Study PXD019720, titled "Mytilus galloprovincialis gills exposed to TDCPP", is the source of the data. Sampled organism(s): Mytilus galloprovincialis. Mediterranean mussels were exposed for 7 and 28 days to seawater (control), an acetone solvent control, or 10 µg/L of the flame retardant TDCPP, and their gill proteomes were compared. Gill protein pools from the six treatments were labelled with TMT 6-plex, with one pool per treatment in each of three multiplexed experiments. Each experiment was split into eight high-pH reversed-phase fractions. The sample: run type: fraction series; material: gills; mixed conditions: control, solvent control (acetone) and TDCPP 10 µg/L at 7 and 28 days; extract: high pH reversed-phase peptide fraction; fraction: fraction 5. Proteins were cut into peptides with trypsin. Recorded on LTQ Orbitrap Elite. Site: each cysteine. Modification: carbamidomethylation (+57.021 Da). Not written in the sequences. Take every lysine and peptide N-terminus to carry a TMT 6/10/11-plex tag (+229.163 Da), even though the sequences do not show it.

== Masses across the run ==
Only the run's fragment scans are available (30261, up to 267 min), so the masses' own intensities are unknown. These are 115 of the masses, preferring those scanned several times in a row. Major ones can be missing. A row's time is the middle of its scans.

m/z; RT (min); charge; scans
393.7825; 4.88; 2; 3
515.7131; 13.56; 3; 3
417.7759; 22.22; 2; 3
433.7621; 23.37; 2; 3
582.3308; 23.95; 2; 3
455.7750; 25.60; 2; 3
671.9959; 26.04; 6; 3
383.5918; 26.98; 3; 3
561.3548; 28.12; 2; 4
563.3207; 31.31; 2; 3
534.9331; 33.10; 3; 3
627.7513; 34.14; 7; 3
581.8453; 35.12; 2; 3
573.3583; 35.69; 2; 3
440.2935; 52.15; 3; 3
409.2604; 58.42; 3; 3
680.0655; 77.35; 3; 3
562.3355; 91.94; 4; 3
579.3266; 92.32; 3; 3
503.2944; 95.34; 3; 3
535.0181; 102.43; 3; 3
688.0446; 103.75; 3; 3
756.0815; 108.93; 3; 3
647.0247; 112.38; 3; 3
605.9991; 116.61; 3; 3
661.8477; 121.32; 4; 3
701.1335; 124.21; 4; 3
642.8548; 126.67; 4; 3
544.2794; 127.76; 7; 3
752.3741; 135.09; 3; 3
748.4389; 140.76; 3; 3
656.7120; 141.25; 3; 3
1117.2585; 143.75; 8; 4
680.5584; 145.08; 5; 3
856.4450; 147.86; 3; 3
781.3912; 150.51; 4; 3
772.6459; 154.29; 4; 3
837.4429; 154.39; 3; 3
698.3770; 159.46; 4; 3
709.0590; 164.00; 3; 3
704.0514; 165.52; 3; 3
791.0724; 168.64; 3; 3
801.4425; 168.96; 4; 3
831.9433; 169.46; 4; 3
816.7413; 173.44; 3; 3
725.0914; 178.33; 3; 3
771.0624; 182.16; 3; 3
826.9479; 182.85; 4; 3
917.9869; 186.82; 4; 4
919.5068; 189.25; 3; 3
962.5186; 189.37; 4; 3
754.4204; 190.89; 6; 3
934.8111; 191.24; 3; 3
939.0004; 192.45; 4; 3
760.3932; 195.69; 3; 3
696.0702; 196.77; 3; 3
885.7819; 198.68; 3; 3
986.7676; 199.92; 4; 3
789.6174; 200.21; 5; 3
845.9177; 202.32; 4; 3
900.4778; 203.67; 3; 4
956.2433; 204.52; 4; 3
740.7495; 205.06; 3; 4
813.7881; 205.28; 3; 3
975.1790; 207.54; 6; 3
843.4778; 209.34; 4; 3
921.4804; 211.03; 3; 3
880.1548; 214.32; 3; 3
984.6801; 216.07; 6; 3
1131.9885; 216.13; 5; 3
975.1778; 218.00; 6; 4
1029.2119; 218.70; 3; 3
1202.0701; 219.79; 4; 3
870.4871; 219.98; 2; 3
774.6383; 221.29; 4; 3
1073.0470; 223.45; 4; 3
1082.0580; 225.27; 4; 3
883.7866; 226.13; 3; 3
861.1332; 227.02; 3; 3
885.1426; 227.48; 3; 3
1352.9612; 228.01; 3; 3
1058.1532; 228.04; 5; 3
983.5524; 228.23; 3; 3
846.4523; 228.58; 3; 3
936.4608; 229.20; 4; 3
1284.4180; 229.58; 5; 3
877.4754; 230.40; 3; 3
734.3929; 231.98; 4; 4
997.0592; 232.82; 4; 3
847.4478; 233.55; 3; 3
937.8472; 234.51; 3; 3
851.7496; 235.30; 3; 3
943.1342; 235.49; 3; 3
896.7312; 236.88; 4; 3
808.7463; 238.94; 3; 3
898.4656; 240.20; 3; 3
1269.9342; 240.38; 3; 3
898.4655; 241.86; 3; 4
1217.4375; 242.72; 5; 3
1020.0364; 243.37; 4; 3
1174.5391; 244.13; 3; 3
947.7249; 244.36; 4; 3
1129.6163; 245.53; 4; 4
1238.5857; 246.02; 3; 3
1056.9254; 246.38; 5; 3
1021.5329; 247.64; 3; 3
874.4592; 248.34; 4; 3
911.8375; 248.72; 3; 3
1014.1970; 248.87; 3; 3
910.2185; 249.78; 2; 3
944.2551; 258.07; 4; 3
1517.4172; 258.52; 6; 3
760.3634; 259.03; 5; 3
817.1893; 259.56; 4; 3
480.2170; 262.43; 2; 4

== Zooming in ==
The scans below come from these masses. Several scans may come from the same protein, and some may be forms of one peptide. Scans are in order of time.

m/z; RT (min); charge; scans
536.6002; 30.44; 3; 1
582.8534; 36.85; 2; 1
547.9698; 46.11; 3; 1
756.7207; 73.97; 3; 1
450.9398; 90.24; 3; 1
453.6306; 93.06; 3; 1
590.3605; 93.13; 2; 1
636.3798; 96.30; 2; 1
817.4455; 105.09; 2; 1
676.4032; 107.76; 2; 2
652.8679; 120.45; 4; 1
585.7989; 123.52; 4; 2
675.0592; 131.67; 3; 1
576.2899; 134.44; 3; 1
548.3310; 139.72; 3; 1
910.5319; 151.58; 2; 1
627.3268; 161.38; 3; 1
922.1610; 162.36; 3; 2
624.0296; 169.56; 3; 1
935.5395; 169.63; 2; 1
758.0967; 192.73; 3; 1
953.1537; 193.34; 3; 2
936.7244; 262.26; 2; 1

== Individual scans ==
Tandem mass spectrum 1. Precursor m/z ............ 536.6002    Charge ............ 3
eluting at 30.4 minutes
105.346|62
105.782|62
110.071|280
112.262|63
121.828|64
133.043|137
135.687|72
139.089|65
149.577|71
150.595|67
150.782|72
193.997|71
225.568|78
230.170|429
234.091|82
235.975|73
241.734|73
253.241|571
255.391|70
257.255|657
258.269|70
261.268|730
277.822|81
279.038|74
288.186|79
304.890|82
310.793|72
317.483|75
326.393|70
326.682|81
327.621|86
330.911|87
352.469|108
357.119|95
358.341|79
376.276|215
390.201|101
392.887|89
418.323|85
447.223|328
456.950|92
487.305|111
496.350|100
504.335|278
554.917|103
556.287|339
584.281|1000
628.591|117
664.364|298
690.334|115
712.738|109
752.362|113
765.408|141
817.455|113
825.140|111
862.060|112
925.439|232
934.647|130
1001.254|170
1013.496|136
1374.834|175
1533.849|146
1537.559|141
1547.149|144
Annotated peaks:
110.071 H immonium
133.043 C(cam) immonium
230.170 whole tag
376.276 y1
390.201 b1
447.223 b2
487.305 y2-NH3
504.335 y2
556.287 a3
584.281 b3
664.364 y3
765.408 y4
925.439 y5
Interpretation: CGHVCTCQK
P(correct): 0.99
From: E3 ubiquitin-protein ligase LRSAM1 (MGAL_10B079817, A0A8B6GTB2)

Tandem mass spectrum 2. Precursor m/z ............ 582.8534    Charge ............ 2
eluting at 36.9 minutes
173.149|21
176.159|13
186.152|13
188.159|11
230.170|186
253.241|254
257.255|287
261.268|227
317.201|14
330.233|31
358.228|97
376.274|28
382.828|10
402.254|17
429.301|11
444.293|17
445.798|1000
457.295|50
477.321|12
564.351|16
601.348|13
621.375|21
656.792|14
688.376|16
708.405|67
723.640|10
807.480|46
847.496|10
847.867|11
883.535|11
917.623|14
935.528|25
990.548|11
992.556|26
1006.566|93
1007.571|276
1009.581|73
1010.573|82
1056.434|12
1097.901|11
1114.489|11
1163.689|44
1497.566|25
Annotated peaks:
230.170 whole tag
330.233 a1
358.228 b1
376.274 y1
429.301 a2
457.295 b2
477.321 y2
564.351 y3
601.348 b4
621.375 y4
688.376 b5
708.405 y5
807.480 y6
Interpretation: QVSGSTK
P(correct): 0.90
From: Golgin subfamily B member 1 (MGAL_10B045670, A0A8B6HT29)

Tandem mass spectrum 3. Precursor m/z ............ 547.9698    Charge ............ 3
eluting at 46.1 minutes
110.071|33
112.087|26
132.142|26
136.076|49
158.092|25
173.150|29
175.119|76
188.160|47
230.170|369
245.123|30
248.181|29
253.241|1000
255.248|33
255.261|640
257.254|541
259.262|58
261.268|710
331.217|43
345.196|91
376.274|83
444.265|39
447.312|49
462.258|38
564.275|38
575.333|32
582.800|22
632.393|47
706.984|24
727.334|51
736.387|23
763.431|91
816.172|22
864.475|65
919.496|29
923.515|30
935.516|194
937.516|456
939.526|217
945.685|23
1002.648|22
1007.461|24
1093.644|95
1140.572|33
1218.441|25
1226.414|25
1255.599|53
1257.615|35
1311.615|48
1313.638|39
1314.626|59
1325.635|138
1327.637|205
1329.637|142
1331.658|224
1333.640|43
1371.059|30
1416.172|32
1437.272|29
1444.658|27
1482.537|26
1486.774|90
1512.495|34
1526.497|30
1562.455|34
Annotated peaks: none made
Interpretation: none found

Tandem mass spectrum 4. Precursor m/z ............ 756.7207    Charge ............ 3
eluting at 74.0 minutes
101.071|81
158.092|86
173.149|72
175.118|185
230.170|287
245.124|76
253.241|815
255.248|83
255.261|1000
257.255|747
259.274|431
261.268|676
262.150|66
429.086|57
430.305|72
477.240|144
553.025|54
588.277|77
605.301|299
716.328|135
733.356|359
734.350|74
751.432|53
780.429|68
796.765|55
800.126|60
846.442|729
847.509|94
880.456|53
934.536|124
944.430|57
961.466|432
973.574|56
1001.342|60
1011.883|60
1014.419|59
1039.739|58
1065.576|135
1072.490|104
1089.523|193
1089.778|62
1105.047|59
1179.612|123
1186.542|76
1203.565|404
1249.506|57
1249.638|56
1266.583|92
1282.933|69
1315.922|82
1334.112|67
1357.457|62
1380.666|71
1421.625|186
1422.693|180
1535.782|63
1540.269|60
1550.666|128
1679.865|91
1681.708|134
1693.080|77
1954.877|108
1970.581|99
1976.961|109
Annotated peaks:
101.071 Q immonium
158.092 y1-NH3
175.118 y1
230.170 whole tag
245.124 y2-NH3
262.150 y2
477.240 y4
588.277 y5-NH3
605.301 y5
716.328 y6-NH3
733.356 y6
846.442 y7
847.509 b3
934.536 b4
944.430 y8-NH3
961.466 y8
1065.576 b5
1072.490 y9-NH3
1089.523 y9
1179.612 b6
1186.542 y10-NH3
1203.565 y10
1421.625 y12
1422.693 b8
1535.782 b9
1550.666 y13
1681.708 y14
Interpretation: KMESMNQDLQQSQSR
P(correct): 0.99
From: Golgin subfamily B member 1 (MGAL_10B045670, A0A8B6HT29)

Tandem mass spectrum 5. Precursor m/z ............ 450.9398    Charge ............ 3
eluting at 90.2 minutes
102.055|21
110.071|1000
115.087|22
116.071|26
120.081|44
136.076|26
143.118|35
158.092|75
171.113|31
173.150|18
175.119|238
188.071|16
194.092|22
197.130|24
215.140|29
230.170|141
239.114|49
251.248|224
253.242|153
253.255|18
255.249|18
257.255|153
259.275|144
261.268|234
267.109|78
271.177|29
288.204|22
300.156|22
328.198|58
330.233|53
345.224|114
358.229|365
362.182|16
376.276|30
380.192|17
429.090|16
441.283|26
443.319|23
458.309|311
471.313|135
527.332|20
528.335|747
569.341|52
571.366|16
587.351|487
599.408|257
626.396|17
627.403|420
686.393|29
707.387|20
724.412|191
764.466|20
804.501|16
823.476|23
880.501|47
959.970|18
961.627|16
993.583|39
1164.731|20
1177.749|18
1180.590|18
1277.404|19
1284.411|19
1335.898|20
Annotated peaks:
102.055 E immonium
110.071 H immonium
143.118 IG-CO internal
158.092 y1-NH3
171.113 IG internal
175.119 y1
230.170 whole tag
239.114 HE-CO internal
267.109 HE internal
271.177 y2-NH3
288.204 y2
300.156 ELG internal
328.198 y3-NH3
330.233 a1
345.224 y3
358.229 b1
362.182 HEL-H2O internal
380.192 HEL internal
441.283 y4-NH3
443.319 a2
458.309 y4
471.313 b2
528.335 b3
569.341 y5-H2O
587.351 y5
599.408 a4
627.403 b4
707.387 y6-NH3
724.412 y6
764.466 b5
823.476 y7
880.501 y8
993.583 y9
Interpretation: QIGVHELGLR
P(correct): 0.99
From: E3 ubiquitin-protein ligase LRSAM1 (MGAL_10B079817, A0A8B6GTB2)

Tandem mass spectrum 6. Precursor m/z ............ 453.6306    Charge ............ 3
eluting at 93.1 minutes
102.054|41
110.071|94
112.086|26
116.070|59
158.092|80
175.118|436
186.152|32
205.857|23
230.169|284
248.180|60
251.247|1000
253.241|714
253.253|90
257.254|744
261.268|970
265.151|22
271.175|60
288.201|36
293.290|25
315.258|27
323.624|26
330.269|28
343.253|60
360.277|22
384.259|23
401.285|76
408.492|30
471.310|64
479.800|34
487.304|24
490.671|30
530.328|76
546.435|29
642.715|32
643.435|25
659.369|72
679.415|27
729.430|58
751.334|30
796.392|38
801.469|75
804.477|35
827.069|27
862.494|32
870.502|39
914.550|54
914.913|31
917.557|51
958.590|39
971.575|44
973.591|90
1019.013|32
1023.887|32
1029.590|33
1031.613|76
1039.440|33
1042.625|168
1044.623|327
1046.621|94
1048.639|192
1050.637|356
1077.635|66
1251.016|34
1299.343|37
Annotated peaks:
102.054 E immonium
112.086 R-NH3 immonium
158.092 y1-NH3
175.118 y1
230.169 whole tag
271.175 y2-NH3
288.201 y2
315.258 a1
343.253 b1
384.259 y3-NH3
401.285 y3
479.800 b4^2
530.328 y4
659.369 y5
958.590 b4
Interpretation: LKEELIR
P(correct): 0.65
Next best: IKEELIR (prob. 0.25)
Mass alone cannot separate the I and L versions.
From: LEM domain-containing protein (MGAL_10B036253, A0A8B6C2F3)

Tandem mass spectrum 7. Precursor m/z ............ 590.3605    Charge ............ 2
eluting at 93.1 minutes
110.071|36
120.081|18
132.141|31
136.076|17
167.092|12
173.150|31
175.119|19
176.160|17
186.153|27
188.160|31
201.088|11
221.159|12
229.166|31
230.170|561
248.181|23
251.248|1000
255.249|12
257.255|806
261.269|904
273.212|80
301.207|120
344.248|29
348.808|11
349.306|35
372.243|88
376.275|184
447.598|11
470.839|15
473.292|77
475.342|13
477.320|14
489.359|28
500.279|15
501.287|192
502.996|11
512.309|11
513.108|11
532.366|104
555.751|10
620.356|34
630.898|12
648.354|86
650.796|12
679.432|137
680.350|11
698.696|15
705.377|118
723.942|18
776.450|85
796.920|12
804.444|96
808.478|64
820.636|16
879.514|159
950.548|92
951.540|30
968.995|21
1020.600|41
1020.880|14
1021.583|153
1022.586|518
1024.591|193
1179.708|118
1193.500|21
Annotated peaks:
120.081 F immonium
230.170 whole tag
273.212 a1
301.207 b1
344.248 a2
372.243 b2
376.275 y1
473.292 a3
475.342 y2
501.287 b3
532.366 y3
620.356 a4
648.354 b4
679.432 y4
705.377 b5
776.450 a6
804.444 b6
808.478 y5
879.514 y6
1179.708 parent
Interpretation: AAEFGVK
P(correct): 0.99
From: Glutathione reductase (MGAL_10B029158, A0A8B6DU33)

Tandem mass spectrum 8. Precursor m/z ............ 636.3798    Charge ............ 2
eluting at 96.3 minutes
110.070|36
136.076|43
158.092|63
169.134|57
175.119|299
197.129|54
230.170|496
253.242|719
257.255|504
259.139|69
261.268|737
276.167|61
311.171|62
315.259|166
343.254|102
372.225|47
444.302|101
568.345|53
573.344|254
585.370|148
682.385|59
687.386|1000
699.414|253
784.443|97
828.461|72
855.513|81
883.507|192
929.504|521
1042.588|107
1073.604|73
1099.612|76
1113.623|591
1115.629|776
Annotated peaks:
158.092 y1-NH3
169.134 PV-CO internal
175.119 y1
197.129 PV internal
230.170 whole tag
259.139 y2-NH3
276.167 y2
311.171 NPV internal
315.259 a1
343.254 b1
372.225 y3-NH3
444.302 b2
568.345 y5-NH3
573.344 b3
585.370 y5
682.385 y6-NH3
687.386 b4
699.414 y6
784.443 b5
828.461 y7
855.513 a6
883.507 b6
929.504 y8
Interpretation: ITENPVLTR
P(correct): 0.99
From: LEM domain-containing protein (MGAL_10B036253, A0A8B6C2F3)

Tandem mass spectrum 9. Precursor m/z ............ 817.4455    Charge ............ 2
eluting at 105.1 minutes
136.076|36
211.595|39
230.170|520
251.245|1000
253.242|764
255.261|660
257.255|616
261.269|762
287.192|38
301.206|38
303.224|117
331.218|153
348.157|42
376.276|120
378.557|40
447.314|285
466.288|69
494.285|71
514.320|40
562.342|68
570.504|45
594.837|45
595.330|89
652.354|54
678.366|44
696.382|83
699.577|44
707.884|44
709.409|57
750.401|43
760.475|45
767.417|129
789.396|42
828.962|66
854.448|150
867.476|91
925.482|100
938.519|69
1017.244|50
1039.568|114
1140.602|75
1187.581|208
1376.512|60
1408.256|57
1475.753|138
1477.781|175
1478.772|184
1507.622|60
Annotated peaks:
136.076 Y immonium
230.170 whole tag
303.224 a1
331.218 b1
376.276 y1
447.314 y2
466.288 a2
494.285 b2
562.342 y3
595.330 b3
678.366 b4-H2O
696.382 b4
709.409 y4
767.417 b5
854.448 b6
867.476 y6
925.482 b7
938.519 y7
1039.568 y8
1140.602 y9
1187.581 b9
Interpretation: TYTTASAFDAK
P(correct): 0.99
From: EF-hand domain-containing protein 1 (MGAL_10B034900, A0A8B6DR40)

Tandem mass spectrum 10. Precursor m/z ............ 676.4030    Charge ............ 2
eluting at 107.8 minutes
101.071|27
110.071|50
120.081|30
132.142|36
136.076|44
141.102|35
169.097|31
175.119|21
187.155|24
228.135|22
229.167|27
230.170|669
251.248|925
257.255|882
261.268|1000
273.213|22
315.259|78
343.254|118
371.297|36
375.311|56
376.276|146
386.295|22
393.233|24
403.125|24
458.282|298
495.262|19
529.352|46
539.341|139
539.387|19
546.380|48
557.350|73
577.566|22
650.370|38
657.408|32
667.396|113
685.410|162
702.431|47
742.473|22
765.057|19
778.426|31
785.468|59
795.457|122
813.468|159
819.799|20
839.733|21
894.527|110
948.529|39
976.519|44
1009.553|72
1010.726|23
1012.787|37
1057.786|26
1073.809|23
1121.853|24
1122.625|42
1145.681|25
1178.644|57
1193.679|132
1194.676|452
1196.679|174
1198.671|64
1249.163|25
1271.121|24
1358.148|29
Annotated peaks:
101.071 Q immonium
136.076 Y immonium
230.170 whole tag
315.259 a1
343.254 b1
376.276 y1
458.282 b2
529.352 a3
539.341 y2
557.350 b3
650.370 y3-NH3
667.396 y3
685.410 b4
778.426 y4-NH3
785.468 a5
795.457 y4
813.468 b5
894.527 y5
1009.553 y6
Interpretation: LDVQQYK
P(correct): 0.99
From: Golgin subfamily B member 1 (MGAL_10B045670, A0A8B6HT29)

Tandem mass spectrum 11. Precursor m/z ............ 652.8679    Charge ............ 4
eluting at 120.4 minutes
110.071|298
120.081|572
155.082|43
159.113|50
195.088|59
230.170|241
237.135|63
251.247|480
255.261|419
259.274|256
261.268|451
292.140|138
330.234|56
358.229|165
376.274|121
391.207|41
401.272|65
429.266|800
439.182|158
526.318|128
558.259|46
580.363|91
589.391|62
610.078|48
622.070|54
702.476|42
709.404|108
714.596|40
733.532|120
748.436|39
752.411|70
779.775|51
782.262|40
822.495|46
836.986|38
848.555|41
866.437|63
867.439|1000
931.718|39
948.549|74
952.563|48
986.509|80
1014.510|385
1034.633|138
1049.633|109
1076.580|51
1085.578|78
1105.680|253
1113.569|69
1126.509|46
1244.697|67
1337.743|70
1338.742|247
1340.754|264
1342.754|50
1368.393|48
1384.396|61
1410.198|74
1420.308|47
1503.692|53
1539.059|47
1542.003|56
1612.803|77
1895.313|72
Annotated peaks:
110.071 H immonium
120.081 F immonium
155.082 PG internal
195.088 GH internal
230.170 whole tag
237.135 HV internal
292.140 PGH internal
330.234 a1
358.229 b1
376.274 y1
391.207 VPGH internal
401.272 a2
429.266 b2
439.182 PPED internal
526.318 b3
733.532 y2
748.436 y9^2
752.411 b5
848.555 y3
867.439 b6
986.509 a7
1014.510 b7
1034.633 y4
1085.578 a8
1105.680 y5
1113.569 b8
Interpretation: QAPPEDFVPGHVAWDKK
P(correct): 0.99
From: EF-hand domain-containing protein 1 (MGAL_10B034900, A0A8B6DR40)

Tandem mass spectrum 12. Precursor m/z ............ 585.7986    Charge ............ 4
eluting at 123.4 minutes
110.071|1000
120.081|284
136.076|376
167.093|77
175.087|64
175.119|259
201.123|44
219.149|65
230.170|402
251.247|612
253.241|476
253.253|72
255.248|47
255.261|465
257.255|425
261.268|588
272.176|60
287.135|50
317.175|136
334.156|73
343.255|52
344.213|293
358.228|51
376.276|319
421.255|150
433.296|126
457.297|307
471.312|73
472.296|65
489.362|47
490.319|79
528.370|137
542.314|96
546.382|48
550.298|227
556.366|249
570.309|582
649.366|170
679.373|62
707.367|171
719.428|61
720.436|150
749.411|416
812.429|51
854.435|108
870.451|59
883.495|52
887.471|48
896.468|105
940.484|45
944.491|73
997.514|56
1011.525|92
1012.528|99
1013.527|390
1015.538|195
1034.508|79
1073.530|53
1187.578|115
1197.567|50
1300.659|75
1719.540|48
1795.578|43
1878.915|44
Annotated peaks:
110.071 H immonium
120.081 F immonium
175.119 y1
230.170 whole tag
287.135 y2-NH3
344.213 b1
542.314 a3
550.298 y4
570.309 b3
649.366 y5
679.373 a4
707.367 b4
854.435 b5
870.451 y7-NH3
887.471 y7
944.491 y8
1073.530 y9
1187.578 y10
1300.659 y11
Interpretation: NPEHFWLNEGHTVFVER
P(correct): 0.99
From: Leukotriene A(4) hydrolase (MGAL_10B066083, A0A8B6ELP5)

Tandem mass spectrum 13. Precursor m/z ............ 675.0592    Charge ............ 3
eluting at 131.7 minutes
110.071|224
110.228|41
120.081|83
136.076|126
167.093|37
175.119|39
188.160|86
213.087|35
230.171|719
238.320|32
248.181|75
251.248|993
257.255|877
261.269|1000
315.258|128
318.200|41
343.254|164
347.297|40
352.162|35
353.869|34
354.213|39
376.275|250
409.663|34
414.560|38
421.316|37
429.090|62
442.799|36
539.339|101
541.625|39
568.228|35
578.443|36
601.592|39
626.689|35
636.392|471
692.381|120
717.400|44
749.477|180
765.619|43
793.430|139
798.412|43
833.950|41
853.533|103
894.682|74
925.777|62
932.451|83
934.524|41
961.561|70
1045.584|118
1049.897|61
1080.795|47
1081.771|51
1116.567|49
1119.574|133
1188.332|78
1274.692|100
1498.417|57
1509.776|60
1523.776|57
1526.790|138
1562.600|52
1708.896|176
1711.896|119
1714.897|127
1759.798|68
Annotated peaks:
136.076 Y immonium
230.171 whole tag
315.258 a1
343.254 b1
376.275 y1
539.339 y2
636.392 y3
692.381 b4
749.477 y4
793.430 b5
961.561 y6
1045.584 b7-NH3
1274.692 b9
Interpretation: IYGETLRPDIPYK
P(correct): 0.99
From: Afadin (MGAL_10B022102, A0A8B6GTV6)

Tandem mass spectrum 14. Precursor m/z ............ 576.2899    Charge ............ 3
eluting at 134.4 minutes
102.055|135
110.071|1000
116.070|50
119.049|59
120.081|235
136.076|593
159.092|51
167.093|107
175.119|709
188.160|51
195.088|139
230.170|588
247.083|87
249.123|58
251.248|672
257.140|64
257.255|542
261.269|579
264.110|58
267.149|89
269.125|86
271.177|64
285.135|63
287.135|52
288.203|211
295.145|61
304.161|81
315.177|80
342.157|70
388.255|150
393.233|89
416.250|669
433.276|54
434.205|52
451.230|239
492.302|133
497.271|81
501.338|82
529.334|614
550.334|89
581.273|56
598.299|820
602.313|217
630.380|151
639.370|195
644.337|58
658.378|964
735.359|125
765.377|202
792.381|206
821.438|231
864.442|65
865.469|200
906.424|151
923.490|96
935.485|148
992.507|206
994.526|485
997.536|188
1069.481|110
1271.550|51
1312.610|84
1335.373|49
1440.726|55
Annotated peaks:
102.055 E immonium
110.071 H immonium
120.081 F immonium
136.076 Y immonium
159.092 W immonium
167.093 GH-CO internal
175.119 y1
195.088 GH internal
230.170 whole tag
257.140 HF-CO internal
267.149 FF-CO internal
285.135 HF internal
287.135 y2-NH3
295.145 FF internal
304.161 y2
342.157 GHF internal
388.255 a1
416.250 b1
434.205 y3-NH3
451.230 y3
501.338 a2
529.334 b2
581.273 y4-NH3
598.299 y4
630.380 a3
658.378 b3
735.359 y5
792.381 y6
821.438 b4
906.424 y7
935.485 b5
992.507 b6
1069.481 y8
Interpretation: WIEYNGHFFER
P(correct): 0.99
From: WSC domain-containing protein (MGAL_10B035930, A0A8B6FL04)
Looks chimeric with: WADYVIR (2+, m/z 576.32): y2 288.203, y4 550.334, b3 602.313, b4 765.377, b5 864.442

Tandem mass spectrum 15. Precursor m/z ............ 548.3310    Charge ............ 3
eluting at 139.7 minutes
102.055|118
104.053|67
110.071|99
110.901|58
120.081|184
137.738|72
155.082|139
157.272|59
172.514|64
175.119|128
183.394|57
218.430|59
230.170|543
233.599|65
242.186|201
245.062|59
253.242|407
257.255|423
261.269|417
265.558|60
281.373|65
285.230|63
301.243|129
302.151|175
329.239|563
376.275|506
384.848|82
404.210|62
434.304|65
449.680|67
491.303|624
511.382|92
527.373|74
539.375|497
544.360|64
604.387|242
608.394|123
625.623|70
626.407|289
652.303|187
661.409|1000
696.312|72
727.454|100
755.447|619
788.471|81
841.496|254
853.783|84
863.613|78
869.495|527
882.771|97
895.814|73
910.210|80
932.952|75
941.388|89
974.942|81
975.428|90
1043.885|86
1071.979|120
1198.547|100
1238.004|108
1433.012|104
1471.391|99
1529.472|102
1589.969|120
Annotated peaks:
102.055 E immonium
230.170 whole tag
301.243 a1
329.239 b1
376.275 y1
491.303 y2
511.382 a3
539.375 b3
604.387 y3
608.394 b4-H2O
626.407 b4
661.409 y4
727.454 a5
755.447 b5
841.496 a6
869.495 b6
Interpretation: VPLSENIGLDK
P(correct): 0.99
From: Glutathione reductase (MGAL_10B029158, A0A8B6DU33)

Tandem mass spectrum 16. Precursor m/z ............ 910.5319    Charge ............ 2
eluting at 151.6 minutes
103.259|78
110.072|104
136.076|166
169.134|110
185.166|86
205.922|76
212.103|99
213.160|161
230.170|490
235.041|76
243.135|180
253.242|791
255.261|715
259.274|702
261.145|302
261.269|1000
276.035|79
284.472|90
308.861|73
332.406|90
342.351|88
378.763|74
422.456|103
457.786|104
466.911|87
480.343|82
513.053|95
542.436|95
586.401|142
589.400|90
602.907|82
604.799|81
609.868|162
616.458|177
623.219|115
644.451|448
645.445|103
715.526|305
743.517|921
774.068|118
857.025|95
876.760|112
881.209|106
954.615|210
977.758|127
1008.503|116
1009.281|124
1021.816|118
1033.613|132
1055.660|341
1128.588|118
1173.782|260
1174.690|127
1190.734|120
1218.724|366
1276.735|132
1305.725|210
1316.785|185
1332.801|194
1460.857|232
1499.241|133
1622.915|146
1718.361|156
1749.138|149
Annotated peaks:
136.076 Y immonium
230.170 whole tag
243.135 y2-H2O
261.145 y2
609.868 b7^2
616.458 a2
644.451 b2
715.526 a3
743.517 b3
954.615 b5
1055.660 b6
1190.734 a7
1218.724 b7
1460.857 b9
Interpretation: GKVPNTYLEVLE
P(correct): 0.99
From: Endophilin-B (MGAL_10B062503, A0A8B6EMN7)

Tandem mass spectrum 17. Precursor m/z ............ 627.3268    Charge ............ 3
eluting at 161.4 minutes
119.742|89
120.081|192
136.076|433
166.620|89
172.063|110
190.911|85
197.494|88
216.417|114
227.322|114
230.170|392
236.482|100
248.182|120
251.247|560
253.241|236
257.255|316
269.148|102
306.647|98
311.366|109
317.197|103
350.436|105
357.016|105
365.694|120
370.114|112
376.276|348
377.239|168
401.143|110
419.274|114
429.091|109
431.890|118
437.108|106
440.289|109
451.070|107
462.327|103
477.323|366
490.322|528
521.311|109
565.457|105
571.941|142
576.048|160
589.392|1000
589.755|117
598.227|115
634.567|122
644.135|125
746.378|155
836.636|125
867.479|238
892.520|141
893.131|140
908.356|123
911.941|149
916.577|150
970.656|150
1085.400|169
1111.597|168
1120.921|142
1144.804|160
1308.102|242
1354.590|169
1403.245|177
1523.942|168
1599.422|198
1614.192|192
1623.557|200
Annotated peaks:
120.081 F immonium
136.076 Y immonium
230.170 whole tag
376.276 y1
377.239 b1
462.327 a2
477.323 y2
490.322 b2
589.392 b3
867.479 b5
Interpretation: FLVYDCDNFTK
P(correct): 0.99
From: EF-hand domain-containing protein 1 (MGAL_10B034900, A0A8B6DR40)

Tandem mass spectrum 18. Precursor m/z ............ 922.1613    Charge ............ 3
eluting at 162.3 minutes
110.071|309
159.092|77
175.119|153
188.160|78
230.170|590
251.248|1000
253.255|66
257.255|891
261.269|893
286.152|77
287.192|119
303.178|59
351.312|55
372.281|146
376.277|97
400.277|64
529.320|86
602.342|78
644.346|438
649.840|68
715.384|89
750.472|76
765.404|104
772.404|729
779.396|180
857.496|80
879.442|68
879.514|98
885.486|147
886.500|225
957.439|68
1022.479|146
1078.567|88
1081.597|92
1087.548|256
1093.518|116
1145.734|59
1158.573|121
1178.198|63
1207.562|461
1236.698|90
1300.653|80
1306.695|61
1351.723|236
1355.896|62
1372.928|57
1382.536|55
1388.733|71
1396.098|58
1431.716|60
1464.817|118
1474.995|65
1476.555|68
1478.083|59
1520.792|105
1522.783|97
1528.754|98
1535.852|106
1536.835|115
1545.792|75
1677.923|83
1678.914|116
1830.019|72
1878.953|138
Annotated peaks:
159.092 W immonium
175.119 y1
230.170 whole tag
286.152 y2-NH3
287.192 b1
303.178 y2
372.281 a2
400.277 b2
529.320 b3
602.342 y4
644.346 b4
715.384 b5
765.404 y5
772.404 b6
857.496 a7
879.442 y6
885.486 b7
1087.548 b9
1158.573 b10
1236.698 y7
1300.653 b12
1351.723 y8
1464.817 y9
1528.754 b14
1535.852 y10
1677.923 y12
1678.914 y12 isotope
Interpretation: GIEDAGISDAAALDKNYWIQR
P(correct): 0.99
From: Golgin subfamily B member 1 (MGAL_10B045670, A0A8B6HT29)

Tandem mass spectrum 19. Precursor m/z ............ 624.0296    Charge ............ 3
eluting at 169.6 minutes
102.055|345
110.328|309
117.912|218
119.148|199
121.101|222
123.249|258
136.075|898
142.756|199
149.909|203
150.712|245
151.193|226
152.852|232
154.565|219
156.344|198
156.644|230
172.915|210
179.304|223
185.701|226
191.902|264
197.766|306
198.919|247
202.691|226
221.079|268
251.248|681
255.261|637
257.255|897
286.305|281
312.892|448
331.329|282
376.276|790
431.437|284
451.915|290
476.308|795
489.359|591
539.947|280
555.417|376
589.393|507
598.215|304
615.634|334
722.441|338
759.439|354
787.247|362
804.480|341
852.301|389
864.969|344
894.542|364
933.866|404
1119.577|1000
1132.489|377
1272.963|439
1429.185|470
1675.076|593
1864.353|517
Annotated peaks:
102.055 E immonium
136.075 Y immonium
376.276 y1
476.308 b2
489.359 y2
589.393 b3
804.480 b5
1119.577 b8
Interpretation: FVITNADEYVLK
P(correct): 0.99
From: EF-hand domain-containing protein 1 (MGAL_10B034900, A0A8B6DR40)

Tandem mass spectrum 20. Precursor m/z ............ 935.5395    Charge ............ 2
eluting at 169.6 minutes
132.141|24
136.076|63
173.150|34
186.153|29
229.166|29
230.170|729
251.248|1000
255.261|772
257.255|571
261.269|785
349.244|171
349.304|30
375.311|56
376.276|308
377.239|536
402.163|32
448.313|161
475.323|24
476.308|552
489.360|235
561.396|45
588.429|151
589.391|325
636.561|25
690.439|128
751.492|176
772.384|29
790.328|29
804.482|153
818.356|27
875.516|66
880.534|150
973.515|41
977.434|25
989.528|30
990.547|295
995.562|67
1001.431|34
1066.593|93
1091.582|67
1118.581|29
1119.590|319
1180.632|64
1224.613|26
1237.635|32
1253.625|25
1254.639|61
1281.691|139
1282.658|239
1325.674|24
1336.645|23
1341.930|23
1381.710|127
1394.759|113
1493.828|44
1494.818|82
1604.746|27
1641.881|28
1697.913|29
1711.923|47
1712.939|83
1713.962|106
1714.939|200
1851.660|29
The same neutral mass as scan 19, at another charge and at about the same time. Recurring here: that scan's b2, b3, b5, b8, y1 and y2.
Annotated peaks:
136.076 Y immonium
230.170 whole tag
349.244 a1
376.276 y1
377.239 b1
402.163 TNAD internal
448.313 a2
476.308 b2
489.360 y2
561.396 a3
588.429 y3
589.391 b3
690.439 b4
751.492 y4
804.482 b5
875.516 b6
880.534 y5
973.515 b7-NH3
990.547 b7
995.562 y6
1066.593 y7
1119.590 b8
1180.632 y8
1281.691 y9
1282.658 b9
1381.710 b10
1494.818 b11
Interpretation: FVITNADEYVLK
P(correct): 0.99
From: EF-hand domain-containing protein 1 (MGAL_10B034900, A0A8B6DR40)

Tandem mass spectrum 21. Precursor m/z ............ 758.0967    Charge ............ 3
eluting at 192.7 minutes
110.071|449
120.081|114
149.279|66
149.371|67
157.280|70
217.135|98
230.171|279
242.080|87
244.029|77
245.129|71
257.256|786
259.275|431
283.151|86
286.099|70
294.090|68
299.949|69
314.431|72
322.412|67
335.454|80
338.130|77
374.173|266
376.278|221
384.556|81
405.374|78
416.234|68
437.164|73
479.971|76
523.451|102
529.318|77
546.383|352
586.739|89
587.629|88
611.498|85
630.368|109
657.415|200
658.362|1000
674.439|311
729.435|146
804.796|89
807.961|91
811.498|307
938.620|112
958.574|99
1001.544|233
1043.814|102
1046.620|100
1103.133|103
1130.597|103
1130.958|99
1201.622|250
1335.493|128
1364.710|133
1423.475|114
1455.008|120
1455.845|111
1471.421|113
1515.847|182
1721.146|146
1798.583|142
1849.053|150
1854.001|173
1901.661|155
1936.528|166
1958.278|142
Annotated peaks:
110.071 H immonium
120.081 F immonium
230.171 whole tag
374.173 PFE internal
376.278 y1
416.234 b2
529.318 b3
546.383 y3
630.368 a4
657.415 y4-NH3
658.362 b4
674.439 y4
807.961 y12^2
811.498 y5
958.574 y6
1001.544 b7
1130.597 b8
1201.622 b9
1515.847 y11
Interpretation: GELEVPFEALFHQGLK
P(correct): 0.99
From: Beta/gamma crystallin 'Greek key' domain-containing protein (MGAL_10B033227, A0A8B6BM04)

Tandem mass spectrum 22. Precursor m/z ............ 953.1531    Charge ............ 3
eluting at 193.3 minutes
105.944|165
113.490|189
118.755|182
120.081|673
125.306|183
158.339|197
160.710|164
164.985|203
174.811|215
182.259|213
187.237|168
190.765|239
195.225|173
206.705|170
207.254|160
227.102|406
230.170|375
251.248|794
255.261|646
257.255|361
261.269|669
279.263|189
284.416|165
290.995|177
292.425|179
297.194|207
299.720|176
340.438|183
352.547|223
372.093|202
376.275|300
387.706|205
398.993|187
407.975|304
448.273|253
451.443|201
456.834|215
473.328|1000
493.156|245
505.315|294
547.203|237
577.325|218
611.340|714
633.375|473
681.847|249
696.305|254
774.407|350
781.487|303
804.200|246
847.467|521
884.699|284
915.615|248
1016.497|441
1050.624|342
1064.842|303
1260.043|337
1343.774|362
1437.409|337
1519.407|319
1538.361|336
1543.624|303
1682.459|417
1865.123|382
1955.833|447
Annotated peaks:
120.081 F immonium
230.170 whole tag
376.275 y1
448.273 b2
505.315 y2
611.340 b3
633.375 y3
774.407 b4
847.467 y5
1016.497 b6
Interpretation: AFYYQNFGITDFNTVDVQEK
P(correct): 0.90
From: EF-hand domain-containing protein 1 (MGAL_10B034900, A0A8B6DR40)

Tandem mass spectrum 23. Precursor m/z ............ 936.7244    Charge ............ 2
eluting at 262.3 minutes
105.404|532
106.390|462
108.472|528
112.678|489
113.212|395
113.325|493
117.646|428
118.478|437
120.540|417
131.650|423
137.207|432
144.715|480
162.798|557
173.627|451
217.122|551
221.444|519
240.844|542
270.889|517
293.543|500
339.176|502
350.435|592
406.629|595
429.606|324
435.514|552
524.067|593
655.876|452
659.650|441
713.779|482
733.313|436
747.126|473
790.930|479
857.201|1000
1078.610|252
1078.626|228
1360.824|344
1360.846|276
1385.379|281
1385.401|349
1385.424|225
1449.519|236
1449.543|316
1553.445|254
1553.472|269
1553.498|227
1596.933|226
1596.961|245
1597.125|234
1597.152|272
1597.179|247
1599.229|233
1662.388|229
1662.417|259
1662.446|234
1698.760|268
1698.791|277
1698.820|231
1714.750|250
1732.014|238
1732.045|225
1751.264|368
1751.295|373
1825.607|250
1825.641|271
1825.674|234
Annotated peaks: none made
Interpretation: unknown

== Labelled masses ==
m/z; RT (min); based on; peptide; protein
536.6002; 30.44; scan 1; CGHVCTCQK; E3 ubiquitin-protein ligase LRSAM1 (A0A8B6GTB2)
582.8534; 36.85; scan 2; QVSGSTK; Golgin subfamily B member 1 (A0A8B6HT29)
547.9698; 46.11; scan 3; unassigned; -
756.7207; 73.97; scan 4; KMESMNQDLQQSQSR; Golgin subfamily B member 1 (A0A8B6HT29)
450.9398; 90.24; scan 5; QIGVHELGLR; E3 ubiquitin-protein ligase LRSAM1 (A0A8B6GTB2)
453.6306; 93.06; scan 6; LKEELIR (I or L uncertain); LEM domain-containing protein (A0A8B6C2F3)
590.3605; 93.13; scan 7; AAEFGVK; Glutathione reductase (A0A8B6DU33)
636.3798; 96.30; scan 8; ITENPVLTR; LEM domain-containing protein (A0A8B6C2F3)
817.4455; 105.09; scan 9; TYTTASAFDAK; EF-hand domain-containing protein 1 (A0A8B6DR40)
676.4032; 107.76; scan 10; LDVQQYK; Golgin subfamily B member 1 (A0A8B6HT29)
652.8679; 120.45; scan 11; QAPPEDFVPGHVAWDKK; EF-hand domain-containing protein 1 (A0A8B6DR40)
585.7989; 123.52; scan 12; NPEHFWLNEGHTVFVER; Leukotriene A(4) hydrolase (A0A8B6ELP5)
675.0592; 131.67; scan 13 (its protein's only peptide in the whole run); IYGETLRPDIPYK; Afadin (A0A8B6GTV6) (rests on one peptide)
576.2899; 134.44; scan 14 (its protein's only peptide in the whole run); WIEYNGHFFER; WSC domain-containing protein (A0A8B6FL04) (rests on one peptide)
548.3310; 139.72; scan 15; VPLSENIGLDK; Glutathione reductase (A0A8B6DU33)
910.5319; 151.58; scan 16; GKVPNTYLEVLE; Endophilin-B (A0A8B6EMN7)
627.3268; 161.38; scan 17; FLVYDCDNFTK; EF-hand domain-containing protein 1 (A0A8B6DR40)
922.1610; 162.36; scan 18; GIEDAGISDAAALDKNYWIQR; Golgin subfamily B member 1 (A0A8B6HT29)
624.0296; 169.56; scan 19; FVITNADEYVLK; EF-hand domain-containing protein 1 (A0A8B6DR40)
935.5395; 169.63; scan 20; FVITNADEYVLK; EF-hand domain-containing protein 1 (A0A8B6DR40)
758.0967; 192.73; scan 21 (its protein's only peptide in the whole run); GELEVPFEALFHQGLK; Beta/gamma crystallin 'Greek key' domain-containing protein (A0A8B6BM04) (rests on one peptide)
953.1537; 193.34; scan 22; AFYYQNFGITDFNTVDVQEK; EF-hand domain-containing protein 1 (A0A8B6DR40)
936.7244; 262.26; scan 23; unassigned; -

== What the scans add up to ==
- Scans 1 and 5: 2 peptides of E3 ubiquitin-protein ligase LRSAM1 (MGAL_10B079817, A0A8B6GTB2). These scans cover residues 659-668 and 761-769 of its 795 residues.
- Scans 2, 4, 10 and 18: 4 peptides of Golgin subfamily B member 1 (MGAL_10B045670, A0A8B6HT29). These scans cover residues 88-94, 335-341, 589-603 and 2214-2234 of its 2251 residues.
- Scans 6 and 8: 2 peptides of LEM domain-containing protein (MGAL_10B036253, A0A8B6C2F3). These scans cover residues 15-21 and 204-212 of its 285 residues.
- Scans 7 and 15: 2 peptides of Glutathione reductase (MGAL_10B029158, A0A8B6DU33). These scans cover residues 35-41 and 277-287 of its 463 residues.
- Scans 9, 11, 17, 19, 20 and 22: 5 peptides of EF-hand domain-containing protein 1 (MGAL_10B034900, A0A8B6DR40). These scans cover residues 1229-1245, 1374-1384, 1494-1524 and 1655-1666 of its 1794 residues.